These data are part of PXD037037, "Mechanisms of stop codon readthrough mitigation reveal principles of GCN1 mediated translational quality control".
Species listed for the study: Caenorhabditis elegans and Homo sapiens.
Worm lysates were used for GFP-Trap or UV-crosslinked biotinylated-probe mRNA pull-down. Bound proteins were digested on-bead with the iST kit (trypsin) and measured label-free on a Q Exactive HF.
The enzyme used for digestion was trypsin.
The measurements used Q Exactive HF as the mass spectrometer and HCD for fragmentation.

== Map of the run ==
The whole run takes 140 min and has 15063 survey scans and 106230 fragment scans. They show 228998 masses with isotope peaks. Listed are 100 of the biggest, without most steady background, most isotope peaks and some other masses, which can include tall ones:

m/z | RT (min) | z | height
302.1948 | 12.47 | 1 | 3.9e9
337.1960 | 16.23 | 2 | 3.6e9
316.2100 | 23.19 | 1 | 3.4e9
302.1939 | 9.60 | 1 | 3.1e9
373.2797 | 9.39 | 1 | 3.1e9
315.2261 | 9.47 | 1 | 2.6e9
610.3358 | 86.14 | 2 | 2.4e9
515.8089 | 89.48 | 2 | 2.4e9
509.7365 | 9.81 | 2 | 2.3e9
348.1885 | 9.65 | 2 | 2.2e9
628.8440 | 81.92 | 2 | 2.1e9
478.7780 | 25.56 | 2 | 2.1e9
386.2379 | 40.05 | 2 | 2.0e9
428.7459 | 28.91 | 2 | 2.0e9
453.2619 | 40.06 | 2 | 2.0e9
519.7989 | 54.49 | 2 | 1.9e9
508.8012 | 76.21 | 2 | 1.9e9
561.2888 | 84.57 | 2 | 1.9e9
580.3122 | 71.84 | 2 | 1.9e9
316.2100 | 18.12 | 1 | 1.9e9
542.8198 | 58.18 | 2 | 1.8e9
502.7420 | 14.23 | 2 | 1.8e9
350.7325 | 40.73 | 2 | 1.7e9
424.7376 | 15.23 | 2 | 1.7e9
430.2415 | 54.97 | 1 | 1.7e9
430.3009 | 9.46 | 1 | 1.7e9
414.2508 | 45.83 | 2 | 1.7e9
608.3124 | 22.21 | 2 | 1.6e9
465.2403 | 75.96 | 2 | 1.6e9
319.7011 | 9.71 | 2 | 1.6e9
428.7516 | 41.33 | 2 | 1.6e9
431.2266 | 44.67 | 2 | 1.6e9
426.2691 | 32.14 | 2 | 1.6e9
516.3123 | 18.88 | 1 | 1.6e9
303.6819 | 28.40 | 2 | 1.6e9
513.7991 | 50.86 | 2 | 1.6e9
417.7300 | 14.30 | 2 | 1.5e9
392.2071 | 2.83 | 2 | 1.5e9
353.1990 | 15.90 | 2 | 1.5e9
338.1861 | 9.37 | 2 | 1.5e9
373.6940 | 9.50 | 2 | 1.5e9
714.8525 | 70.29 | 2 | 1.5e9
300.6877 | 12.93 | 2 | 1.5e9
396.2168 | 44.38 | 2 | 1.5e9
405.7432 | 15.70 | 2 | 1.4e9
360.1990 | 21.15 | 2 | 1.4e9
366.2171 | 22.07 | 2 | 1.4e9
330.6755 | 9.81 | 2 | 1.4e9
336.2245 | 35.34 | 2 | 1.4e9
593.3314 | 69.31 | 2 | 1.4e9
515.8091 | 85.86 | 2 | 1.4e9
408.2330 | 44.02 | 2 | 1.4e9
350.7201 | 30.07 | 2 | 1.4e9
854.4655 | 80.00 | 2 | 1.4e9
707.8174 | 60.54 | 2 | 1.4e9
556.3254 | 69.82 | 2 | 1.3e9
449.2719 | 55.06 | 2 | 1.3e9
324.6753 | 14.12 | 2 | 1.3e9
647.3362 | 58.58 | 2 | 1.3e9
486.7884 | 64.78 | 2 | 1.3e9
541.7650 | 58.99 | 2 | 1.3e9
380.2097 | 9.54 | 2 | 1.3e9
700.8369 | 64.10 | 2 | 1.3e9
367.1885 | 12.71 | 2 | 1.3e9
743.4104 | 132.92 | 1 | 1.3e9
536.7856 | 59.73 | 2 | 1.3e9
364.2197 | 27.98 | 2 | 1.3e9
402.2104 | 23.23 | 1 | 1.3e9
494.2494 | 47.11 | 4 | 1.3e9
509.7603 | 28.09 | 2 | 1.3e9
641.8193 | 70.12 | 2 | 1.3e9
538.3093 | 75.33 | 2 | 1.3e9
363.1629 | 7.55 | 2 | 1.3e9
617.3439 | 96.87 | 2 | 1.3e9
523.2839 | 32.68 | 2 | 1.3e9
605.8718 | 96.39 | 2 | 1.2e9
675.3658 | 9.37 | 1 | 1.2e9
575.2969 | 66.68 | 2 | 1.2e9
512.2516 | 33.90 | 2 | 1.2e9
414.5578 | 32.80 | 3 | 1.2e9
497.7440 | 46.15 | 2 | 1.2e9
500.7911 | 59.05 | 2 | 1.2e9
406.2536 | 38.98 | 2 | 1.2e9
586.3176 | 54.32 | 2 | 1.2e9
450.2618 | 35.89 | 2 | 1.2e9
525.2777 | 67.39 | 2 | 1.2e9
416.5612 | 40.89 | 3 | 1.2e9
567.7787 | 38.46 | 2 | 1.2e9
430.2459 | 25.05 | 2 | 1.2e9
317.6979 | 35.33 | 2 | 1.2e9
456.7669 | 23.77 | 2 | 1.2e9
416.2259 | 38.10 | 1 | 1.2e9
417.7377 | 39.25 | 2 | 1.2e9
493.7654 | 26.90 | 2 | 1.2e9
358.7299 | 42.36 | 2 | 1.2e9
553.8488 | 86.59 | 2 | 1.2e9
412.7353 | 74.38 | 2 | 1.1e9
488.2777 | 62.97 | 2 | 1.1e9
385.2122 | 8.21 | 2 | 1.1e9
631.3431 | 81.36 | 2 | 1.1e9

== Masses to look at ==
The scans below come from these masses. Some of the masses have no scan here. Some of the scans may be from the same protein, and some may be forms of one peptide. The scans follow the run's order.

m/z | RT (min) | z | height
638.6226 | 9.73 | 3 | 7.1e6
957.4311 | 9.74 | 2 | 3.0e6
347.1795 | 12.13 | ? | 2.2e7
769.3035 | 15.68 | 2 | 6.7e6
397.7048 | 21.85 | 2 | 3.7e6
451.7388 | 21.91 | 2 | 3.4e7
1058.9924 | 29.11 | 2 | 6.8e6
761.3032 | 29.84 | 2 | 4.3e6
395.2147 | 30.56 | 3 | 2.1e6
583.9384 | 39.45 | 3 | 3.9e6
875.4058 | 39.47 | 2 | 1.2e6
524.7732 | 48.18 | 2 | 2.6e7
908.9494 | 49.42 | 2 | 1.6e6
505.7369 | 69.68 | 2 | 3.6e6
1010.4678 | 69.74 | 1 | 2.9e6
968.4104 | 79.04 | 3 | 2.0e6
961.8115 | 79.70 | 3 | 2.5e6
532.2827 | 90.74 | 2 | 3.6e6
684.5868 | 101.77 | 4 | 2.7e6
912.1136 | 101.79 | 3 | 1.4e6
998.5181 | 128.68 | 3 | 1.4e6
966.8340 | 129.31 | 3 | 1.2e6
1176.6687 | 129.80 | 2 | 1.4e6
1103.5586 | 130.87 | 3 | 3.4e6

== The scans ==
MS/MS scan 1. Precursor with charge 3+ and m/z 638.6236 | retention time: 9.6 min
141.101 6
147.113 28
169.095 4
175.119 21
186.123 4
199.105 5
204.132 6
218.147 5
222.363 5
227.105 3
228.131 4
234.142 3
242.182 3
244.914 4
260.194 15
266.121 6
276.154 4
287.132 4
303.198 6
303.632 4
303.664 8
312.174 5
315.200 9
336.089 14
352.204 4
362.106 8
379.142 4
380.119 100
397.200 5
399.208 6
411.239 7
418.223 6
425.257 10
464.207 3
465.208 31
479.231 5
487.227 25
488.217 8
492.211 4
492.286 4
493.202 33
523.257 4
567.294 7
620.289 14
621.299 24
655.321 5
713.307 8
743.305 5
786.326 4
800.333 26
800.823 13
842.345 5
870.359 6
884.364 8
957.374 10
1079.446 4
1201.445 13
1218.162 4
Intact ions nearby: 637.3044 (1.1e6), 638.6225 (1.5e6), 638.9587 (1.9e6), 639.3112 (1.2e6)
Likeliest peptide: SRENPEEDEDQRNPAK (prob. 90%)
Source protein: Sterol O-acyltransferase 1 (SOAT1, P35610, Homo sapiens)
Marked peaks:
m/z 147.11: y1
m/z 218.15: y2
m/z 315.20: y3
m/z 479.23: y8^2
m/z 487.23: b4
m/z 713.31: b6
m/z 842.35: b7
m/z 957.37: b8
m/z 1201.45: b10
m/z 743.31: b12^2
m/z 800.33: b13^2
m/z 884.36: b15^2
m/z 399.21: internal QRN

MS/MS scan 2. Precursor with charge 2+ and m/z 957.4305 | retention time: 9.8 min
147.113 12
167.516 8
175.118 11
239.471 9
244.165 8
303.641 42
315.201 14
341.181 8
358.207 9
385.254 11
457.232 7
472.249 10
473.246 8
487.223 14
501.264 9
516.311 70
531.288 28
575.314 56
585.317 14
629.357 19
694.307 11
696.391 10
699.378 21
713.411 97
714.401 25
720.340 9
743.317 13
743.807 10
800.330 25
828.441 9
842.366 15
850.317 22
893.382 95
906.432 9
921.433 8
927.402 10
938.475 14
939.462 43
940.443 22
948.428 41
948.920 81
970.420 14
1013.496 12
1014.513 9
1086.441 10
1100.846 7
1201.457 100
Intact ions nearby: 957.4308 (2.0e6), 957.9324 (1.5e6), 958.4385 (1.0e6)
The same neutral mass as scan 1, at another charge and at about the same time. Shared peaks include scan 1's b4, b10, b12^2, b13^2, y1 and y3.
Likeliest peptide: SRENPEEDEDQRNPAK (prob. 90%)
Source protein: Sterol O-acyltransferase 1 (SOAT1, P35610, Homo sapiens)
Marked peaks:
m/z 147.11: y1
m/z 315.20: y3
m/z 713.41: y6
m/z 828.44: y7
m/z 487.22: b4
m/z 842.37: b7
m/z 1086.44: b9
m/z 1201.46: b10
m/z 743.32: b12^2
m/z 800.33: b13^2
m/z 696.39: y6-17
m/z 939.46: y8-18
m/z 940.44: y8-17
m/z 948.43: precursor-18^2
m/z 948.92: precursor-17^2

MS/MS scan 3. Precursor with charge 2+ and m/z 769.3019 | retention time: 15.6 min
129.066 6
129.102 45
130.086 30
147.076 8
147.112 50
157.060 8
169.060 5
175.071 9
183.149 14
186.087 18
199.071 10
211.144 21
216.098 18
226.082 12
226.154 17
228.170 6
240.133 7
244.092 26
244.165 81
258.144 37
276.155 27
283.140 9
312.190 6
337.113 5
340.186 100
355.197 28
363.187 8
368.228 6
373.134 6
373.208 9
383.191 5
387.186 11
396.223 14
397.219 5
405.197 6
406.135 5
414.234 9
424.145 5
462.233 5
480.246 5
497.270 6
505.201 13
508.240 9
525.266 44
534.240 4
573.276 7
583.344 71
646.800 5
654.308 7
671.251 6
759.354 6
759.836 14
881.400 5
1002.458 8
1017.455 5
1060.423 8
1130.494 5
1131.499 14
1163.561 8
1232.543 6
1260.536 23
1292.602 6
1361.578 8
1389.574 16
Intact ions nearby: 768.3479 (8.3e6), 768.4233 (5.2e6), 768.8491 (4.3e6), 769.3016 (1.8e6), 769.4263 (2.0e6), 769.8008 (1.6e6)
Likeliest peptide: SSSSEDGSM[+15.9949]GSFSEK (prob. 90%)
Source protein: ER membrane protein complex subunit 1 (EMC1, Q8N766, Homo sapiens)
Marked peaks:
m/z 147.11: y1
m/z 276.16: y2
m/z 363.19: y3
m/z 654.31: y6
m/z 1060.42: y10
m/z 175.07: b2
m/z 129.10: y1-18
m/z 130.09: y1-17
m/z 258.14: y2-18
m/z 881.40: y9-64
m/z 157.06: b2-18
m/z 244.09: b3-18
m/z 147.08: a2

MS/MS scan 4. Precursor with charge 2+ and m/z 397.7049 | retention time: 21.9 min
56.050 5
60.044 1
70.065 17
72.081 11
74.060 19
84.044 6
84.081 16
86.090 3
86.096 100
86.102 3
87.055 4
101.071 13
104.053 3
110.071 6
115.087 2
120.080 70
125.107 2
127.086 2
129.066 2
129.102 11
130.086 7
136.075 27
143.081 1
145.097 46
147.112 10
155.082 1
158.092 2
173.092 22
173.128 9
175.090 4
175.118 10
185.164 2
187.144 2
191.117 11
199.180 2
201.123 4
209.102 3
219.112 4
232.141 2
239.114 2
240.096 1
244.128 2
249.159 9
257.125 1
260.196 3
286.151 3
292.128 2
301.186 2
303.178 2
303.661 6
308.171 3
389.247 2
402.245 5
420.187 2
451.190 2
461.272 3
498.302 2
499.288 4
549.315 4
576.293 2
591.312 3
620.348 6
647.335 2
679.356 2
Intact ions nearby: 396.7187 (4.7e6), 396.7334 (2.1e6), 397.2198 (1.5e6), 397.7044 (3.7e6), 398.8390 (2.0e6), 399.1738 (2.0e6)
Likeliest peptide: FADSNLK (prob. 95%)
Source protein: Msx2-interacting protein (SPEN, Q96T58, Homo sapiens)
Marked peaks:
m/z 147.11: y1
m/z 260.20: y2
m/z 461.27: y4
m/z 576.29: y5
m/z 647.34: y6
m/z 219.11: b2
m/z 129.10: y1-18
m/z 130.09: y1-17
m/z 191.12: a2
m/z 60.04: imm(S)
m/z 84.08: imm(K-17)
m/z 86.10: imm(L/I)
m/z 87.06: imm(N)
m/z 120.08: imm(F)
Further peaks fit a co-eluting peptide: TAAFVQR (2+), giving b2 173.09, y1 175.12, b3 244.13, y2 303.18, y3 402.25, y4 549.32, y5 620.35

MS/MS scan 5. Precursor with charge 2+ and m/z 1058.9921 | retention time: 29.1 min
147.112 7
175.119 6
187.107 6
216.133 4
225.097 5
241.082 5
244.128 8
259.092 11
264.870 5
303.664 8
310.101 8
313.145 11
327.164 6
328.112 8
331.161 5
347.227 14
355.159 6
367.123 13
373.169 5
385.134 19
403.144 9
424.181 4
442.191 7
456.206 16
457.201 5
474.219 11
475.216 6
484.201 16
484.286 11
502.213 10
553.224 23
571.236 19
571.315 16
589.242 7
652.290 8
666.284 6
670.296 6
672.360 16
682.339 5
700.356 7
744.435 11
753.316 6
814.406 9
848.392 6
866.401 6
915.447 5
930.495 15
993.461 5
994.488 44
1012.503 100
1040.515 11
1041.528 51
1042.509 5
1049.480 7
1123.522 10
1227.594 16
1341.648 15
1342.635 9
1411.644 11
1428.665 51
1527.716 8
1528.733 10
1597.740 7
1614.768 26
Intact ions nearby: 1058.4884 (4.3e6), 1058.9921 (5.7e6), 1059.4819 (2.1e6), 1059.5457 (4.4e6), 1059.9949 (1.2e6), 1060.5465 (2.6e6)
Likeliest peptide: not identified

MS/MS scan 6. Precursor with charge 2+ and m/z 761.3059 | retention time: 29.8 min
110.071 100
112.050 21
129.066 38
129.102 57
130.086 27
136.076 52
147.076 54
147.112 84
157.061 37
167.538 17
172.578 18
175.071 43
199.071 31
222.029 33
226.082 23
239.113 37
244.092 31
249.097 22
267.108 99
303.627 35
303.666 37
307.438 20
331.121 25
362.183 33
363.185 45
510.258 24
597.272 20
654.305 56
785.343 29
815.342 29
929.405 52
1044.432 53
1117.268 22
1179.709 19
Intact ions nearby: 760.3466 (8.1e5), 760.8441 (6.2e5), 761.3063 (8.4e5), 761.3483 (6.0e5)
Against scan 3, the neutral mass is about 15.99 Da lighter. Recurring here: scan 3's b2, y1, y3 and y6. Moved by the same mass: scan 3's y10 to 1044.43.
Likeliest peptide: SSSSEDGSMGSFSEK (prob. 99%)
Source protein: ER membrane protein complex subunit 1 (EMC1, Q8N766, Homo sapiens)
Marked peaks:
m/z 147.11: y1
m/z 363.19: y3
m/z 510.26: y4
m/z 654.31: y6
m/z 785.34: y7
m/z 929.41: y9
m/z 1044.43: y10
m/z 175.07: b2
m/z 129.10: y1-18
m/z 130.09: y1-17
m/z 157.06: b2-18
m/z 244.09: b3-18
m/z 331.12: b4-18
m/z 147.08: a2

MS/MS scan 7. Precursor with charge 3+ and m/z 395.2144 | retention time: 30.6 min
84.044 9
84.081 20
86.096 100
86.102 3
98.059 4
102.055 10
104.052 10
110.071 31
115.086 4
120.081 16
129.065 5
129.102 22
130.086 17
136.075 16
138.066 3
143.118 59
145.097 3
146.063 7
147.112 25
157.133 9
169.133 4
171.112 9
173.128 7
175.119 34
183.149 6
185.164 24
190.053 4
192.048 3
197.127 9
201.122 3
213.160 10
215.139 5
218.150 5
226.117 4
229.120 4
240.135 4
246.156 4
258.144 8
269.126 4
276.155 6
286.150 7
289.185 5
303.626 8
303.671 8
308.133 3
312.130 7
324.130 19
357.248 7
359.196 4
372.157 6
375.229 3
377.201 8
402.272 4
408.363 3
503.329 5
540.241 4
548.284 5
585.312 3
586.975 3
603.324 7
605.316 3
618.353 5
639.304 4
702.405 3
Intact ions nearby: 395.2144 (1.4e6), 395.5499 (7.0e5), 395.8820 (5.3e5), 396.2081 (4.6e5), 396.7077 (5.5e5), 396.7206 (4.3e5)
Likeliest peptide: GLSSHVEVVEK (prob. 99%)
Source protein: Msx2-interacting protein (SPEN, Q96T58, Homo sapiens)
Marked peaks:
m/z 147.11: y1
m/z 276.16: y2
m/z 702.41: y6
m/z 171.11: b2
m/z 258.14: b3
m/z 129.10: y1-18
m/z 130.09: y1-17
m/z 240.14: b3-18
m/z 143.12: a2
m/z 173.13: internal LS-28
m/z 201.12: internal LS
m/z 312.13: internal SSH
m/z 84.04: imm(E-18)
m/z 84.08: imm(K-17)
m/z 86.10: imm(L/I)
m/z 102.06: imm(E)
m/z 110.07: imm(H)

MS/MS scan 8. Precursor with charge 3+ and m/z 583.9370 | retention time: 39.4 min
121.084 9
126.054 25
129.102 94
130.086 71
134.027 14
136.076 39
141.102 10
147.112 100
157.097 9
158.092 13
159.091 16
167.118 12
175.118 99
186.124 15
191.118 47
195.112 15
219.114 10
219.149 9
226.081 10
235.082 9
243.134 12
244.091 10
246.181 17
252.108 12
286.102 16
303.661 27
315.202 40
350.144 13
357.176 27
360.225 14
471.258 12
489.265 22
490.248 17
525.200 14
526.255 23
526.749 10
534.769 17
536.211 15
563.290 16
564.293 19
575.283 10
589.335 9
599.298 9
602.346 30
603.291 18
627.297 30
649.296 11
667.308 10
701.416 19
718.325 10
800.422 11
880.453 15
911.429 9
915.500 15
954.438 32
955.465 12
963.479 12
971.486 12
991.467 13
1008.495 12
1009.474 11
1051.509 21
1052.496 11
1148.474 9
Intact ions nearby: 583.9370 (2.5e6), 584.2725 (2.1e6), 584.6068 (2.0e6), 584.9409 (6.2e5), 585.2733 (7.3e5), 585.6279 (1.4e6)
Likeliest peptide: AFDRHC[+57.0215]N[+0.9840]M[+15.9949]VLENVK (prob. 98%)
Source protein: Small nuclear ribonucleoprotein Sm D2 (SNRPD2, P62316, Homo sapiens) (or a close relative)
Marked peaks:
m/z 147.11: y1
m/z 246.18: y2
m/z 360.23: y3
m/z 489.27: y4
m/z 602.35: y5
m/z 701.42: y6
m/z 963.48: y8
m/z 219.11: b2
m/z 490.25: b4
m/z 627.30: b5
m/z 525.20: b8^2
m/z 1148.47: b9
m/z 129.10: y1-18
m/z 130.09: y1-17
m/z 471.26: y4-18
m/z 191.12: a2
m/z 357.18: internal LEN

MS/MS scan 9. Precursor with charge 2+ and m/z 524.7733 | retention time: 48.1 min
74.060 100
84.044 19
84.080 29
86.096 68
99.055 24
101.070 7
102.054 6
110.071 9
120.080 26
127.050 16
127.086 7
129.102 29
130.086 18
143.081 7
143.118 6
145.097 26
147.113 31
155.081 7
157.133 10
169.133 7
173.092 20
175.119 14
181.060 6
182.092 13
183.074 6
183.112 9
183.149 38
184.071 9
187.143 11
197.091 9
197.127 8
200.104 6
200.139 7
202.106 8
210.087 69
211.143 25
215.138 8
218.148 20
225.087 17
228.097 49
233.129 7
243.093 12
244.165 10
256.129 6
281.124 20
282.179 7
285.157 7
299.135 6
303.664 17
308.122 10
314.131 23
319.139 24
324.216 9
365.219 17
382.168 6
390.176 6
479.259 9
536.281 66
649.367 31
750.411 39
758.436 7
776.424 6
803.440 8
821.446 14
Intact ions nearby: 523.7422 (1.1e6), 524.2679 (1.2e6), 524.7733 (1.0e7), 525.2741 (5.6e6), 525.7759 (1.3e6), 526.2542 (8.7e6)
Likeliest peptide: GS[-18.0106]TATLGNFAK (prob. 80%) or GST[-18.0106]ATLGNFAK (prob. 10%)
The peaks do not settle the modification site.
Source protein: Small ribosomal subunit protein uS5 (rps-2, P51403, Caenorhabditis elegans)
Marked peaks for the first candidate:
m/z 147.11: y1
m/z 218.15: y2
m/z 365.22: y3
m/z 479.26: y4
m/z 536.28: y5
m/z 649.37: y6
m/z 750.41: y7
m/z 821.45: y8
m/z 127.05: b2
m/z 228.10: b3
m/z 299.14: b4
m/z 129.10: y1-18
m/z 130.09: y1-17
m/z 200.14: y2-18
m/z 803.44: y8-18
m/z 210.09: b3-18
m/z 281.12: b4-18
m/z 382.17: b5-18
m/z 99.06: a2
m/z 200.10: a3
m/z 145.10: internal TA-28
m/z 155.08: internal TA-18
m/z 173.09: internal TA
m/z 187.14: internal TL-28
m/z 197.13: internal TL-18
m/z 215.14: internal TL
m/z 285.16: internal LGN
m/z 319.14: internal GNF
m/z 390.18: internal GNFA
m/z 74.06: imm(T)
m/z 84.08: imm(K-17)
m/z 86.10: imm(L/I)
m/z 120.08: imm(F)

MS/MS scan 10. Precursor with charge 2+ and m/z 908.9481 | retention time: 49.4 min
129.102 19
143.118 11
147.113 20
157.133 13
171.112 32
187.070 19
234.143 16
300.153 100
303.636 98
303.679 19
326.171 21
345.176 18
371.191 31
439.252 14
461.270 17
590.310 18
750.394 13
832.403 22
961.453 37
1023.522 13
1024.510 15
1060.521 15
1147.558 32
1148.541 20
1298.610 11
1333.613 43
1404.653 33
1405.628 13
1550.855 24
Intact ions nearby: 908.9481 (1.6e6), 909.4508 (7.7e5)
Likeliest peptide: LGELAGESVENQEVQSK (prob. 99%)
Source protein: Msx2-interacting protein (SPEN, Q96T58, Homo sapiens)
Marked peaks:
m/z 147.11: y1
m/z 234.14: y2
m/z 461.27: y4
m/z 590.31: y5
m/z 832.40: y7
m/z 961.45: y8
m/z 1060.52: y9
m/z 1147.56: y10
m/z 1333.61: y12
m/z 1404.65: y13
m/z 171.11: b2
m/z 300.15: b3
m/z 129.10: y1-18
m/z 345.18: y3-17
m/z 143.12: a2
m/z 187.07: internal GE
m/z 371.19: internal GELA

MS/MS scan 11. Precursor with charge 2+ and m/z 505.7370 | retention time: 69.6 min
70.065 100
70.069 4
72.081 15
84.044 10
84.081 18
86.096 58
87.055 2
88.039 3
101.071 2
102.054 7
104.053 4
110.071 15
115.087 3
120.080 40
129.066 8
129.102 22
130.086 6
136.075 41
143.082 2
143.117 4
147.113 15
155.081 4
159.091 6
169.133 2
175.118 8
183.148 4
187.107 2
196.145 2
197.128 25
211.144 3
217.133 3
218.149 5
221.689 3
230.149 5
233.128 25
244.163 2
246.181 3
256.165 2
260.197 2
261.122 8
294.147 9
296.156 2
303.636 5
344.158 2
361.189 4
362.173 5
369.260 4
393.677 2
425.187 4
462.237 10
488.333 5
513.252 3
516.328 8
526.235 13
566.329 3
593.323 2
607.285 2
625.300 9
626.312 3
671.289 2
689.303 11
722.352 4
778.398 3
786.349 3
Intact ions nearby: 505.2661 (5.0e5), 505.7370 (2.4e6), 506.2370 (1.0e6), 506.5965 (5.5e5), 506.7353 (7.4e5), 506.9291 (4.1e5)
Likeliest peptide: [-17.0265]-QIPYTMM[+15.9949]K (prob. 95%)
Source protein: Isoform B of Solute carrier family 25 member 3 (SLC25A3, Q00325-2, Homo sapiens) (or a close relative)
Marked peaks:
m/z 147.11: y1
m/z 294.15: y2
m/z 425.19: y3
m/z 526.24: y4
m/z 689.30: y5
m/z 786.35: y6
m/z 393.68: y6^2
m/z 129.10: y1-18
m/z 130.09: y1-17
m/z 230.15: y2-64
m/z 361.19: y3-64
m/z 462.24: y4-64
m/z 625.30: y5-64
m/z 671.29: y5-18
m/z 722.35: y6-64
m/z 84.04: a1
m/z 197.13: a2
m/z 183.15: internal IP-28
m/z 211.14: internal IP
m/z 233.13: internal PY-28
m/z 261.12: internal PY
m/z 344.16: internal PYT-18
m/z 362.17: internal PYT
m/z 70.07: imm(P)
m/z 84.08: imm(K-17)
m/z 86.10: imm(L/I)
m/z 101.07: imm(Q)
m/z 104.05: imm(M)
m/z 136.08: imm(Y)

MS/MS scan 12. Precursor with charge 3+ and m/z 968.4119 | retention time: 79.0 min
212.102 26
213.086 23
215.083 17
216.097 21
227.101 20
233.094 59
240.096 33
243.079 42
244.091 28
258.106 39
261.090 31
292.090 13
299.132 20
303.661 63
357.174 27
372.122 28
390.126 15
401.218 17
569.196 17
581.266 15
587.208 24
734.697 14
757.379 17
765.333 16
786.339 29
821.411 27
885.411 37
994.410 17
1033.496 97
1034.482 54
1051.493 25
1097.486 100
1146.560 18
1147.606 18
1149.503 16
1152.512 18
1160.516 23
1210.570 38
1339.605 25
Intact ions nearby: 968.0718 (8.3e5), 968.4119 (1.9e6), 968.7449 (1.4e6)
Likeliest peptide: no confident match

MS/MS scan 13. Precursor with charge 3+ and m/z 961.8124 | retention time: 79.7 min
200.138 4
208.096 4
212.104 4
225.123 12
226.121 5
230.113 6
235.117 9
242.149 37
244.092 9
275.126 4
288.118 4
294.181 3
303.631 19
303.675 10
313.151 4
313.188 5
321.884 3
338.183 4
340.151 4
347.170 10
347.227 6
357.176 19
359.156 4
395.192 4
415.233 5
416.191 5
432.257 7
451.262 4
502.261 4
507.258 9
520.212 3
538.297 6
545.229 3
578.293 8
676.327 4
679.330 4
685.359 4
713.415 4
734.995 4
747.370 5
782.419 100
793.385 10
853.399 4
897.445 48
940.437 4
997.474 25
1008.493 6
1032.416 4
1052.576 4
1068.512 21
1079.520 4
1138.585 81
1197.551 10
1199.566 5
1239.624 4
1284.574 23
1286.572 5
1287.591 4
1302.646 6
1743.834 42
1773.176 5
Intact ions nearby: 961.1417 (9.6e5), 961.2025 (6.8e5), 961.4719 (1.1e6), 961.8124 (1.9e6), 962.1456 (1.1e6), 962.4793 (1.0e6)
Likeliest peptide: no peptide assigned

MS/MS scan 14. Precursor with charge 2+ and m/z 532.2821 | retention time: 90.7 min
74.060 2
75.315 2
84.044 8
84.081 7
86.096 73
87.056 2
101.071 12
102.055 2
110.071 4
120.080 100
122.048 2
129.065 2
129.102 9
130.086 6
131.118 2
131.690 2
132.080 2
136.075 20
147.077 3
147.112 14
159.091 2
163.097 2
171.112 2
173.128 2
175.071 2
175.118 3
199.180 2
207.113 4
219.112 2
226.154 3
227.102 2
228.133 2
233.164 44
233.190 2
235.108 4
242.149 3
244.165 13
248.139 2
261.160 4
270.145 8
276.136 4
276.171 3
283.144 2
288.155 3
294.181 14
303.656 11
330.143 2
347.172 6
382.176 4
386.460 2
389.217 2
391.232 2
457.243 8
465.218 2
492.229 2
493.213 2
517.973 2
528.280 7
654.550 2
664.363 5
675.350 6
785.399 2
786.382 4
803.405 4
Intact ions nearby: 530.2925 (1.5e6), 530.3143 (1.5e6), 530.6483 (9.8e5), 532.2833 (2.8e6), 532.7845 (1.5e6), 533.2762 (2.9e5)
Likeliest peptide: FLQFAYFK (prob. 99%)
Source protein: Cartilage-associated protein (CRTAP, O75718, Homo sapiens)
Marked peaks:
m/z 147.11: y1
m/z 294.18: y2
m/z 457.24: y3
m/z 528.28: y4
m/z 675.35: y5
m/z 803.41: y6
m/z 261.16: b2
m/z 389.22: b3
m/z 129.10: y1-18
m/z 130.09: y1-17
m/z 276.17: y2-18
m/z 786.38: y6-17
m/z 233.16: a2
m/z 207.11: internal AY-28
m/z 219.11: internal FA
m/z 235.11: internal AY
m/z 242.15: internal LQ
m/z 248.14: internal QF-28
m/z 276.14: internal QF
m/z 347.17: internal QFA
m/z 382.18: internal FAY
m/z 84.04: imm(Q-17)
m/z 84.08: imm(K-17)
m/z 86.10: imm(L/I)
m/z 101.07: imm(Q)
m/z 120.08: imm(F)
m/z 136.08: imm(Y)

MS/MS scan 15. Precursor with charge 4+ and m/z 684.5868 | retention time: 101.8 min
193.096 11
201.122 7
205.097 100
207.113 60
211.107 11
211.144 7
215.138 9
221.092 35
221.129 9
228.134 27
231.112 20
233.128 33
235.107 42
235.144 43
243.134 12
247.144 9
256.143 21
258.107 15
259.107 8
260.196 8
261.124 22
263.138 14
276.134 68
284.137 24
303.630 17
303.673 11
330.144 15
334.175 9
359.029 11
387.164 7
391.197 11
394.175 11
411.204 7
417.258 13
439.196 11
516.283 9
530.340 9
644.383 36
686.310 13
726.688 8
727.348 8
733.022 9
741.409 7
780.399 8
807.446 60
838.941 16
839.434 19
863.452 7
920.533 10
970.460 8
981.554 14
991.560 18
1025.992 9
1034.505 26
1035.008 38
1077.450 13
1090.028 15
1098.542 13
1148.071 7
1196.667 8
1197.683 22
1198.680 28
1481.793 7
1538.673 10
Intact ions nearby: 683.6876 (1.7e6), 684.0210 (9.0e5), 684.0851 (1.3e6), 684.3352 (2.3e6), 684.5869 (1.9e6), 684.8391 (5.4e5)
Likeliest peptide: GFAYVQFEDVRDAEDALYNLNRK via the M+2 peak (prob. 99%)
Source protein: Serine/arginine-rich splicing factor 12 (SRSF12, Q8WXF0, Homo sapiens)
Marked peaks:
m/z 417.26: y3
m/z 530.34: y4
m/z 644.38: y5
m/z 807.45: y6
m/z 920.53: y7
m/z 991.56: y8
m/z 838.94: y14^2
m/z 1034.51: y17^2
m/z 1098.54: y18^2
m/z 1148.07: y19^2
m/z 205.10: b2
m/z 276.13: b3
m/z 439.20: b4
m/z 780.40: y13-18^2
m/z 1025.99: y17-17^2
m/z 1090.03: y18-17^2
m/z 411.20: a4
m/z 334.18: internal AYV
m/z 391.20: internal YVQ
m/z 1035.01: y17^2 13C

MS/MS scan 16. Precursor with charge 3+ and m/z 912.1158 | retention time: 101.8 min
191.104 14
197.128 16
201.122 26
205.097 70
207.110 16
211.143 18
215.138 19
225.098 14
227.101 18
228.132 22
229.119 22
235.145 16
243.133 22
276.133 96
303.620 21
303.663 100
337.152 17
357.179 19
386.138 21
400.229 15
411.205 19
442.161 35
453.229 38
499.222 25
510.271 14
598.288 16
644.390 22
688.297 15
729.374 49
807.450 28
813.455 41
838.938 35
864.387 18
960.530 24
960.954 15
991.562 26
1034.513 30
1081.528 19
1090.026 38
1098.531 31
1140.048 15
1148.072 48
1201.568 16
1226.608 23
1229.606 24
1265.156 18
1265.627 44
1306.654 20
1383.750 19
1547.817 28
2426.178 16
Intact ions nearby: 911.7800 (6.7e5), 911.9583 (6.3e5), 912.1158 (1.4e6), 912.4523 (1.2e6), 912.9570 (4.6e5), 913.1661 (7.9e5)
Likeliest peptide: GFAYVQFEDVRDAEDALYNLNRK via the M+1 peak (prob. 90%)
Source protein: Serine/arginine-rich splicing factor 12 (SRSF12, Q8WXF0, Homo sapiens)
Marked peaks:
m/z 644.39: y5
m/z 807.45: y6
m/z 991.56: y8
m/z 1306.65: y11
m/z 838.94: y14^2
m/z 1034.51: y17^2
m/z 1098.53: y18^2
m/z 1148.07: y19^2
m/z 1229.61: y20^2
m/z 205.10: b2
m/z 276.13: b3
m/z 400.23: y3-17
m/z 1090.03: y18-17^2

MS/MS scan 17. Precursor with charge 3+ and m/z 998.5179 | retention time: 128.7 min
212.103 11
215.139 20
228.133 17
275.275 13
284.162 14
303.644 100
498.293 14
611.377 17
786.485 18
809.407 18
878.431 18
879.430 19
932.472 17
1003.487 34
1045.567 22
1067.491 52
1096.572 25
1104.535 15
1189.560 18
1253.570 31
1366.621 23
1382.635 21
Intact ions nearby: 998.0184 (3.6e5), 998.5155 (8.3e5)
Likeliest peptide: IADVVLLQKLQHAAQMEQKQNDTENK via the M+1 peak (prob. 40%)
Source protein: Inositol 1,4,5-trisphosphate-gated calcium channel ITPR3 (ITPR3, Q14573, Homo sapiens), if the peptide is right
Marked peaks:
m/z 303.64: y5^2
m/z 1104.54: y9
m/z 498.29: b5
m/z 611.38: b6

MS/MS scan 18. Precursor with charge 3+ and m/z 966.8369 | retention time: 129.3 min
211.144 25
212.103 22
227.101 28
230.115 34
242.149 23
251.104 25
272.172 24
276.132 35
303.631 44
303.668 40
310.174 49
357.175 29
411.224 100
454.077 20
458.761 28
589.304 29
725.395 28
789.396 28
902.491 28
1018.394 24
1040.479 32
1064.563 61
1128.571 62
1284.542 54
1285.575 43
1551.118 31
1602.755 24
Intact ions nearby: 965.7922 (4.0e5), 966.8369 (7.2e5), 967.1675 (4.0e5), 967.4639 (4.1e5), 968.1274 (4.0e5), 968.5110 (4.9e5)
Likeliest peptide: no reliable match

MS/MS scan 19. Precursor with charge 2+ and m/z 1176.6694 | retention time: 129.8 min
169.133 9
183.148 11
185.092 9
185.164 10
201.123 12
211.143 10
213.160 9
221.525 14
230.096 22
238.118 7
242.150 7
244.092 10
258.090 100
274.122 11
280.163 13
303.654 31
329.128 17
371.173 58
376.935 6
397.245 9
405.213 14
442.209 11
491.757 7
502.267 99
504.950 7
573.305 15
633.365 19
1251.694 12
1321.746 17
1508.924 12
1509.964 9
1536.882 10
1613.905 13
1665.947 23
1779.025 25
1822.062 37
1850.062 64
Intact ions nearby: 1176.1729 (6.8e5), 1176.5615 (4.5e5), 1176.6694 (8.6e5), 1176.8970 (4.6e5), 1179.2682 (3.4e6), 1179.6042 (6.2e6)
Likeliest peptide: IVTTPQTVLRINSIEIAPC[+57.0215]LL via the M+1 peak (prob. 90%)
Source protein: Large ribosomal subunit protein bL21m (MRPL21, Q7Z2W9, Homo sapiens)
Marked peaks:
m/z 405.21: y3
m/z 502.27: y4
m/z 573.31: y5
m/z 213.16: b2
m/z 1536.88: b14
m/z 1665.95: b15
m/z 1779.03: b16
m/z 1850.06: b17
m/z 397.25: b4-18
m/z 185.16: a2
m/z 1822.06: a17
m/z 329.13: internal APC[+57.0215]
m/z 371.17: internal PC[+57.0215]L
m/z 442.21: internal IAPC[+57.0215]

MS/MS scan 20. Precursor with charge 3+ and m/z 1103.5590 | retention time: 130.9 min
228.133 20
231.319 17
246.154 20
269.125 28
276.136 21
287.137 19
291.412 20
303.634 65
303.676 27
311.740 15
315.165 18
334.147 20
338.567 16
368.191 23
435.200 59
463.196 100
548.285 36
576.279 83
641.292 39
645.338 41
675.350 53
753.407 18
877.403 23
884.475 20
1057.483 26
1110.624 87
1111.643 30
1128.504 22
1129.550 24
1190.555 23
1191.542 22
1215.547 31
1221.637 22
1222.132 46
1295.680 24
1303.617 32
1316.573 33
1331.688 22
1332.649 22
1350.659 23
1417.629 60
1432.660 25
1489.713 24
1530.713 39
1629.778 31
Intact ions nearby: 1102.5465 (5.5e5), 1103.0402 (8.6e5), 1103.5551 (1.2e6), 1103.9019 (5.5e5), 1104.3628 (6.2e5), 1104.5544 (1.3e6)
Likeliest peptide: GAGTVFDAFPDQVAIQLN[+0.9840]DTHPALAIPELMR (prob. 25%) or GAGTVFDAFPDQVAIQ[+0.9840]LNDTHPALAIPELMR (prob. 15%) or GAGTVFDAFPDQ[+0.9840]VAIQLNDTHPALAIPELMR (prob. 10%) or GAGTVFDAFPDQVAIQLNDTHPALAIPELMR via the M+1 peak (prob. 5%)
Source protein: Glycogen phosphorylase, liver form (PYGL, P06737, Homo sapiens), if the peptide is right
Marked peaks for the first candidate:
m/z 548.29: y4
m/z 645.34: y5
m/z 1110.62: y10
m/z 1222.13: y22^2
m/z 1295.68: y23^2
m/z 287.14: b4
m/z 1489.71: b15
m/z 1332.65: b26^2
m/z 1331.69: y12-17
m/z 269.13: b4-18
m/z 368.19: b5-18

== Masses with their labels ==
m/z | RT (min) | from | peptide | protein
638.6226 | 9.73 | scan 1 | SRENPEEDEDQRNPAK | SOAT1
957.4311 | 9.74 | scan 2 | SRENPEEDEDQRNPAK | SOAT1
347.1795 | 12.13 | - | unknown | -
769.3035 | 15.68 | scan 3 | SSSSEDGSM[+15.9949]GSFSEK | EMC1
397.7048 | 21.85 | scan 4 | FADSNLK | SPEN
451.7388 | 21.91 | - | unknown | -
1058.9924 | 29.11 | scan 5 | unknown | -
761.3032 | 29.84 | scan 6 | SSSSEDGSMGSFSEK | EMC1
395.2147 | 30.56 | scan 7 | GLSSHVEVVEK | SPEN
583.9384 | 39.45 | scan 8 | AFDRHC[+57.0215]N[+0.9840]M[+15.9949]VLENVK | SNRPD2 (or a close relative)
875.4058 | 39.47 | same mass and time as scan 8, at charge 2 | AFDRHC[+57.0215]N[+0.9840]M[+15.9949]VLENVK | SNRPD2 (or a close relative)
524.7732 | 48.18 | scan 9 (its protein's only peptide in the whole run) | GS[-18.0106]TATLGNFAK (site uncertain) | rps-2 (rests on one peptide)
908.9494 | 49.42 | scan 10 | LGELAGESVENQEVQSK | SPEN
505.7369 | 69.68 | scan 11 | [-17.0265]-QIPYTMM[+15.9949]K | SLC25A3 (or a close relative)
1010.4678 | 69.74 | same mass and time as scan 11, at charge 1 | [-17.0265]-QIPYTMM[+15.9949]K | SLC25A3 (or a close relative)
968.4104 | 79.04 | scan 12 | unknown | -
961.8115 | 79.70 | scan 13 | unknown | -
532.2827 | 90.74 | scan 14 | FLQFAYFK | CRTAP
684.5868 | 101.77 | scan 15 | GFAYVQFEDVRDAEDALYNLNRK via the M+2 peak | SRSF12
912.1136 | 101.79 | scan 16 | GFAYVQFEDVRDAEDALYNLNRK via the M+1 peak | SRSF12
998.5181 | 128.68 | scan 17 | IADVVLLQKLQHAAQMEQKQNDTENK via the M+1 peak (only a guess) | ITPR3, if the peptide is right
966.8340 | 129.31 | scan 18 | unknown | -
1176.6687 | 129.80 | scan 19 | IVTTPQTVLRINSIEIAPC[+57.0215]LL via the M+1 peak | MRPL21
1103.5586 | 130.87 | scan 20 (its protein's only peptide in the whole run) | GAGTVFDAFPDQVAIQLN[+0.9840]DTHPALAIPELMR (only a guess) | PYGL, if the peptide is right (rests on one peptide)

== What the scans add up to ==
- Scans 4, 7 and 10: 3 peptides of Msx2-interacting protein (SPEN, Q96T58, Homo sapiens). These scans cover residues 944-954, 988-994 and 1088-1104 of its 3664 residues.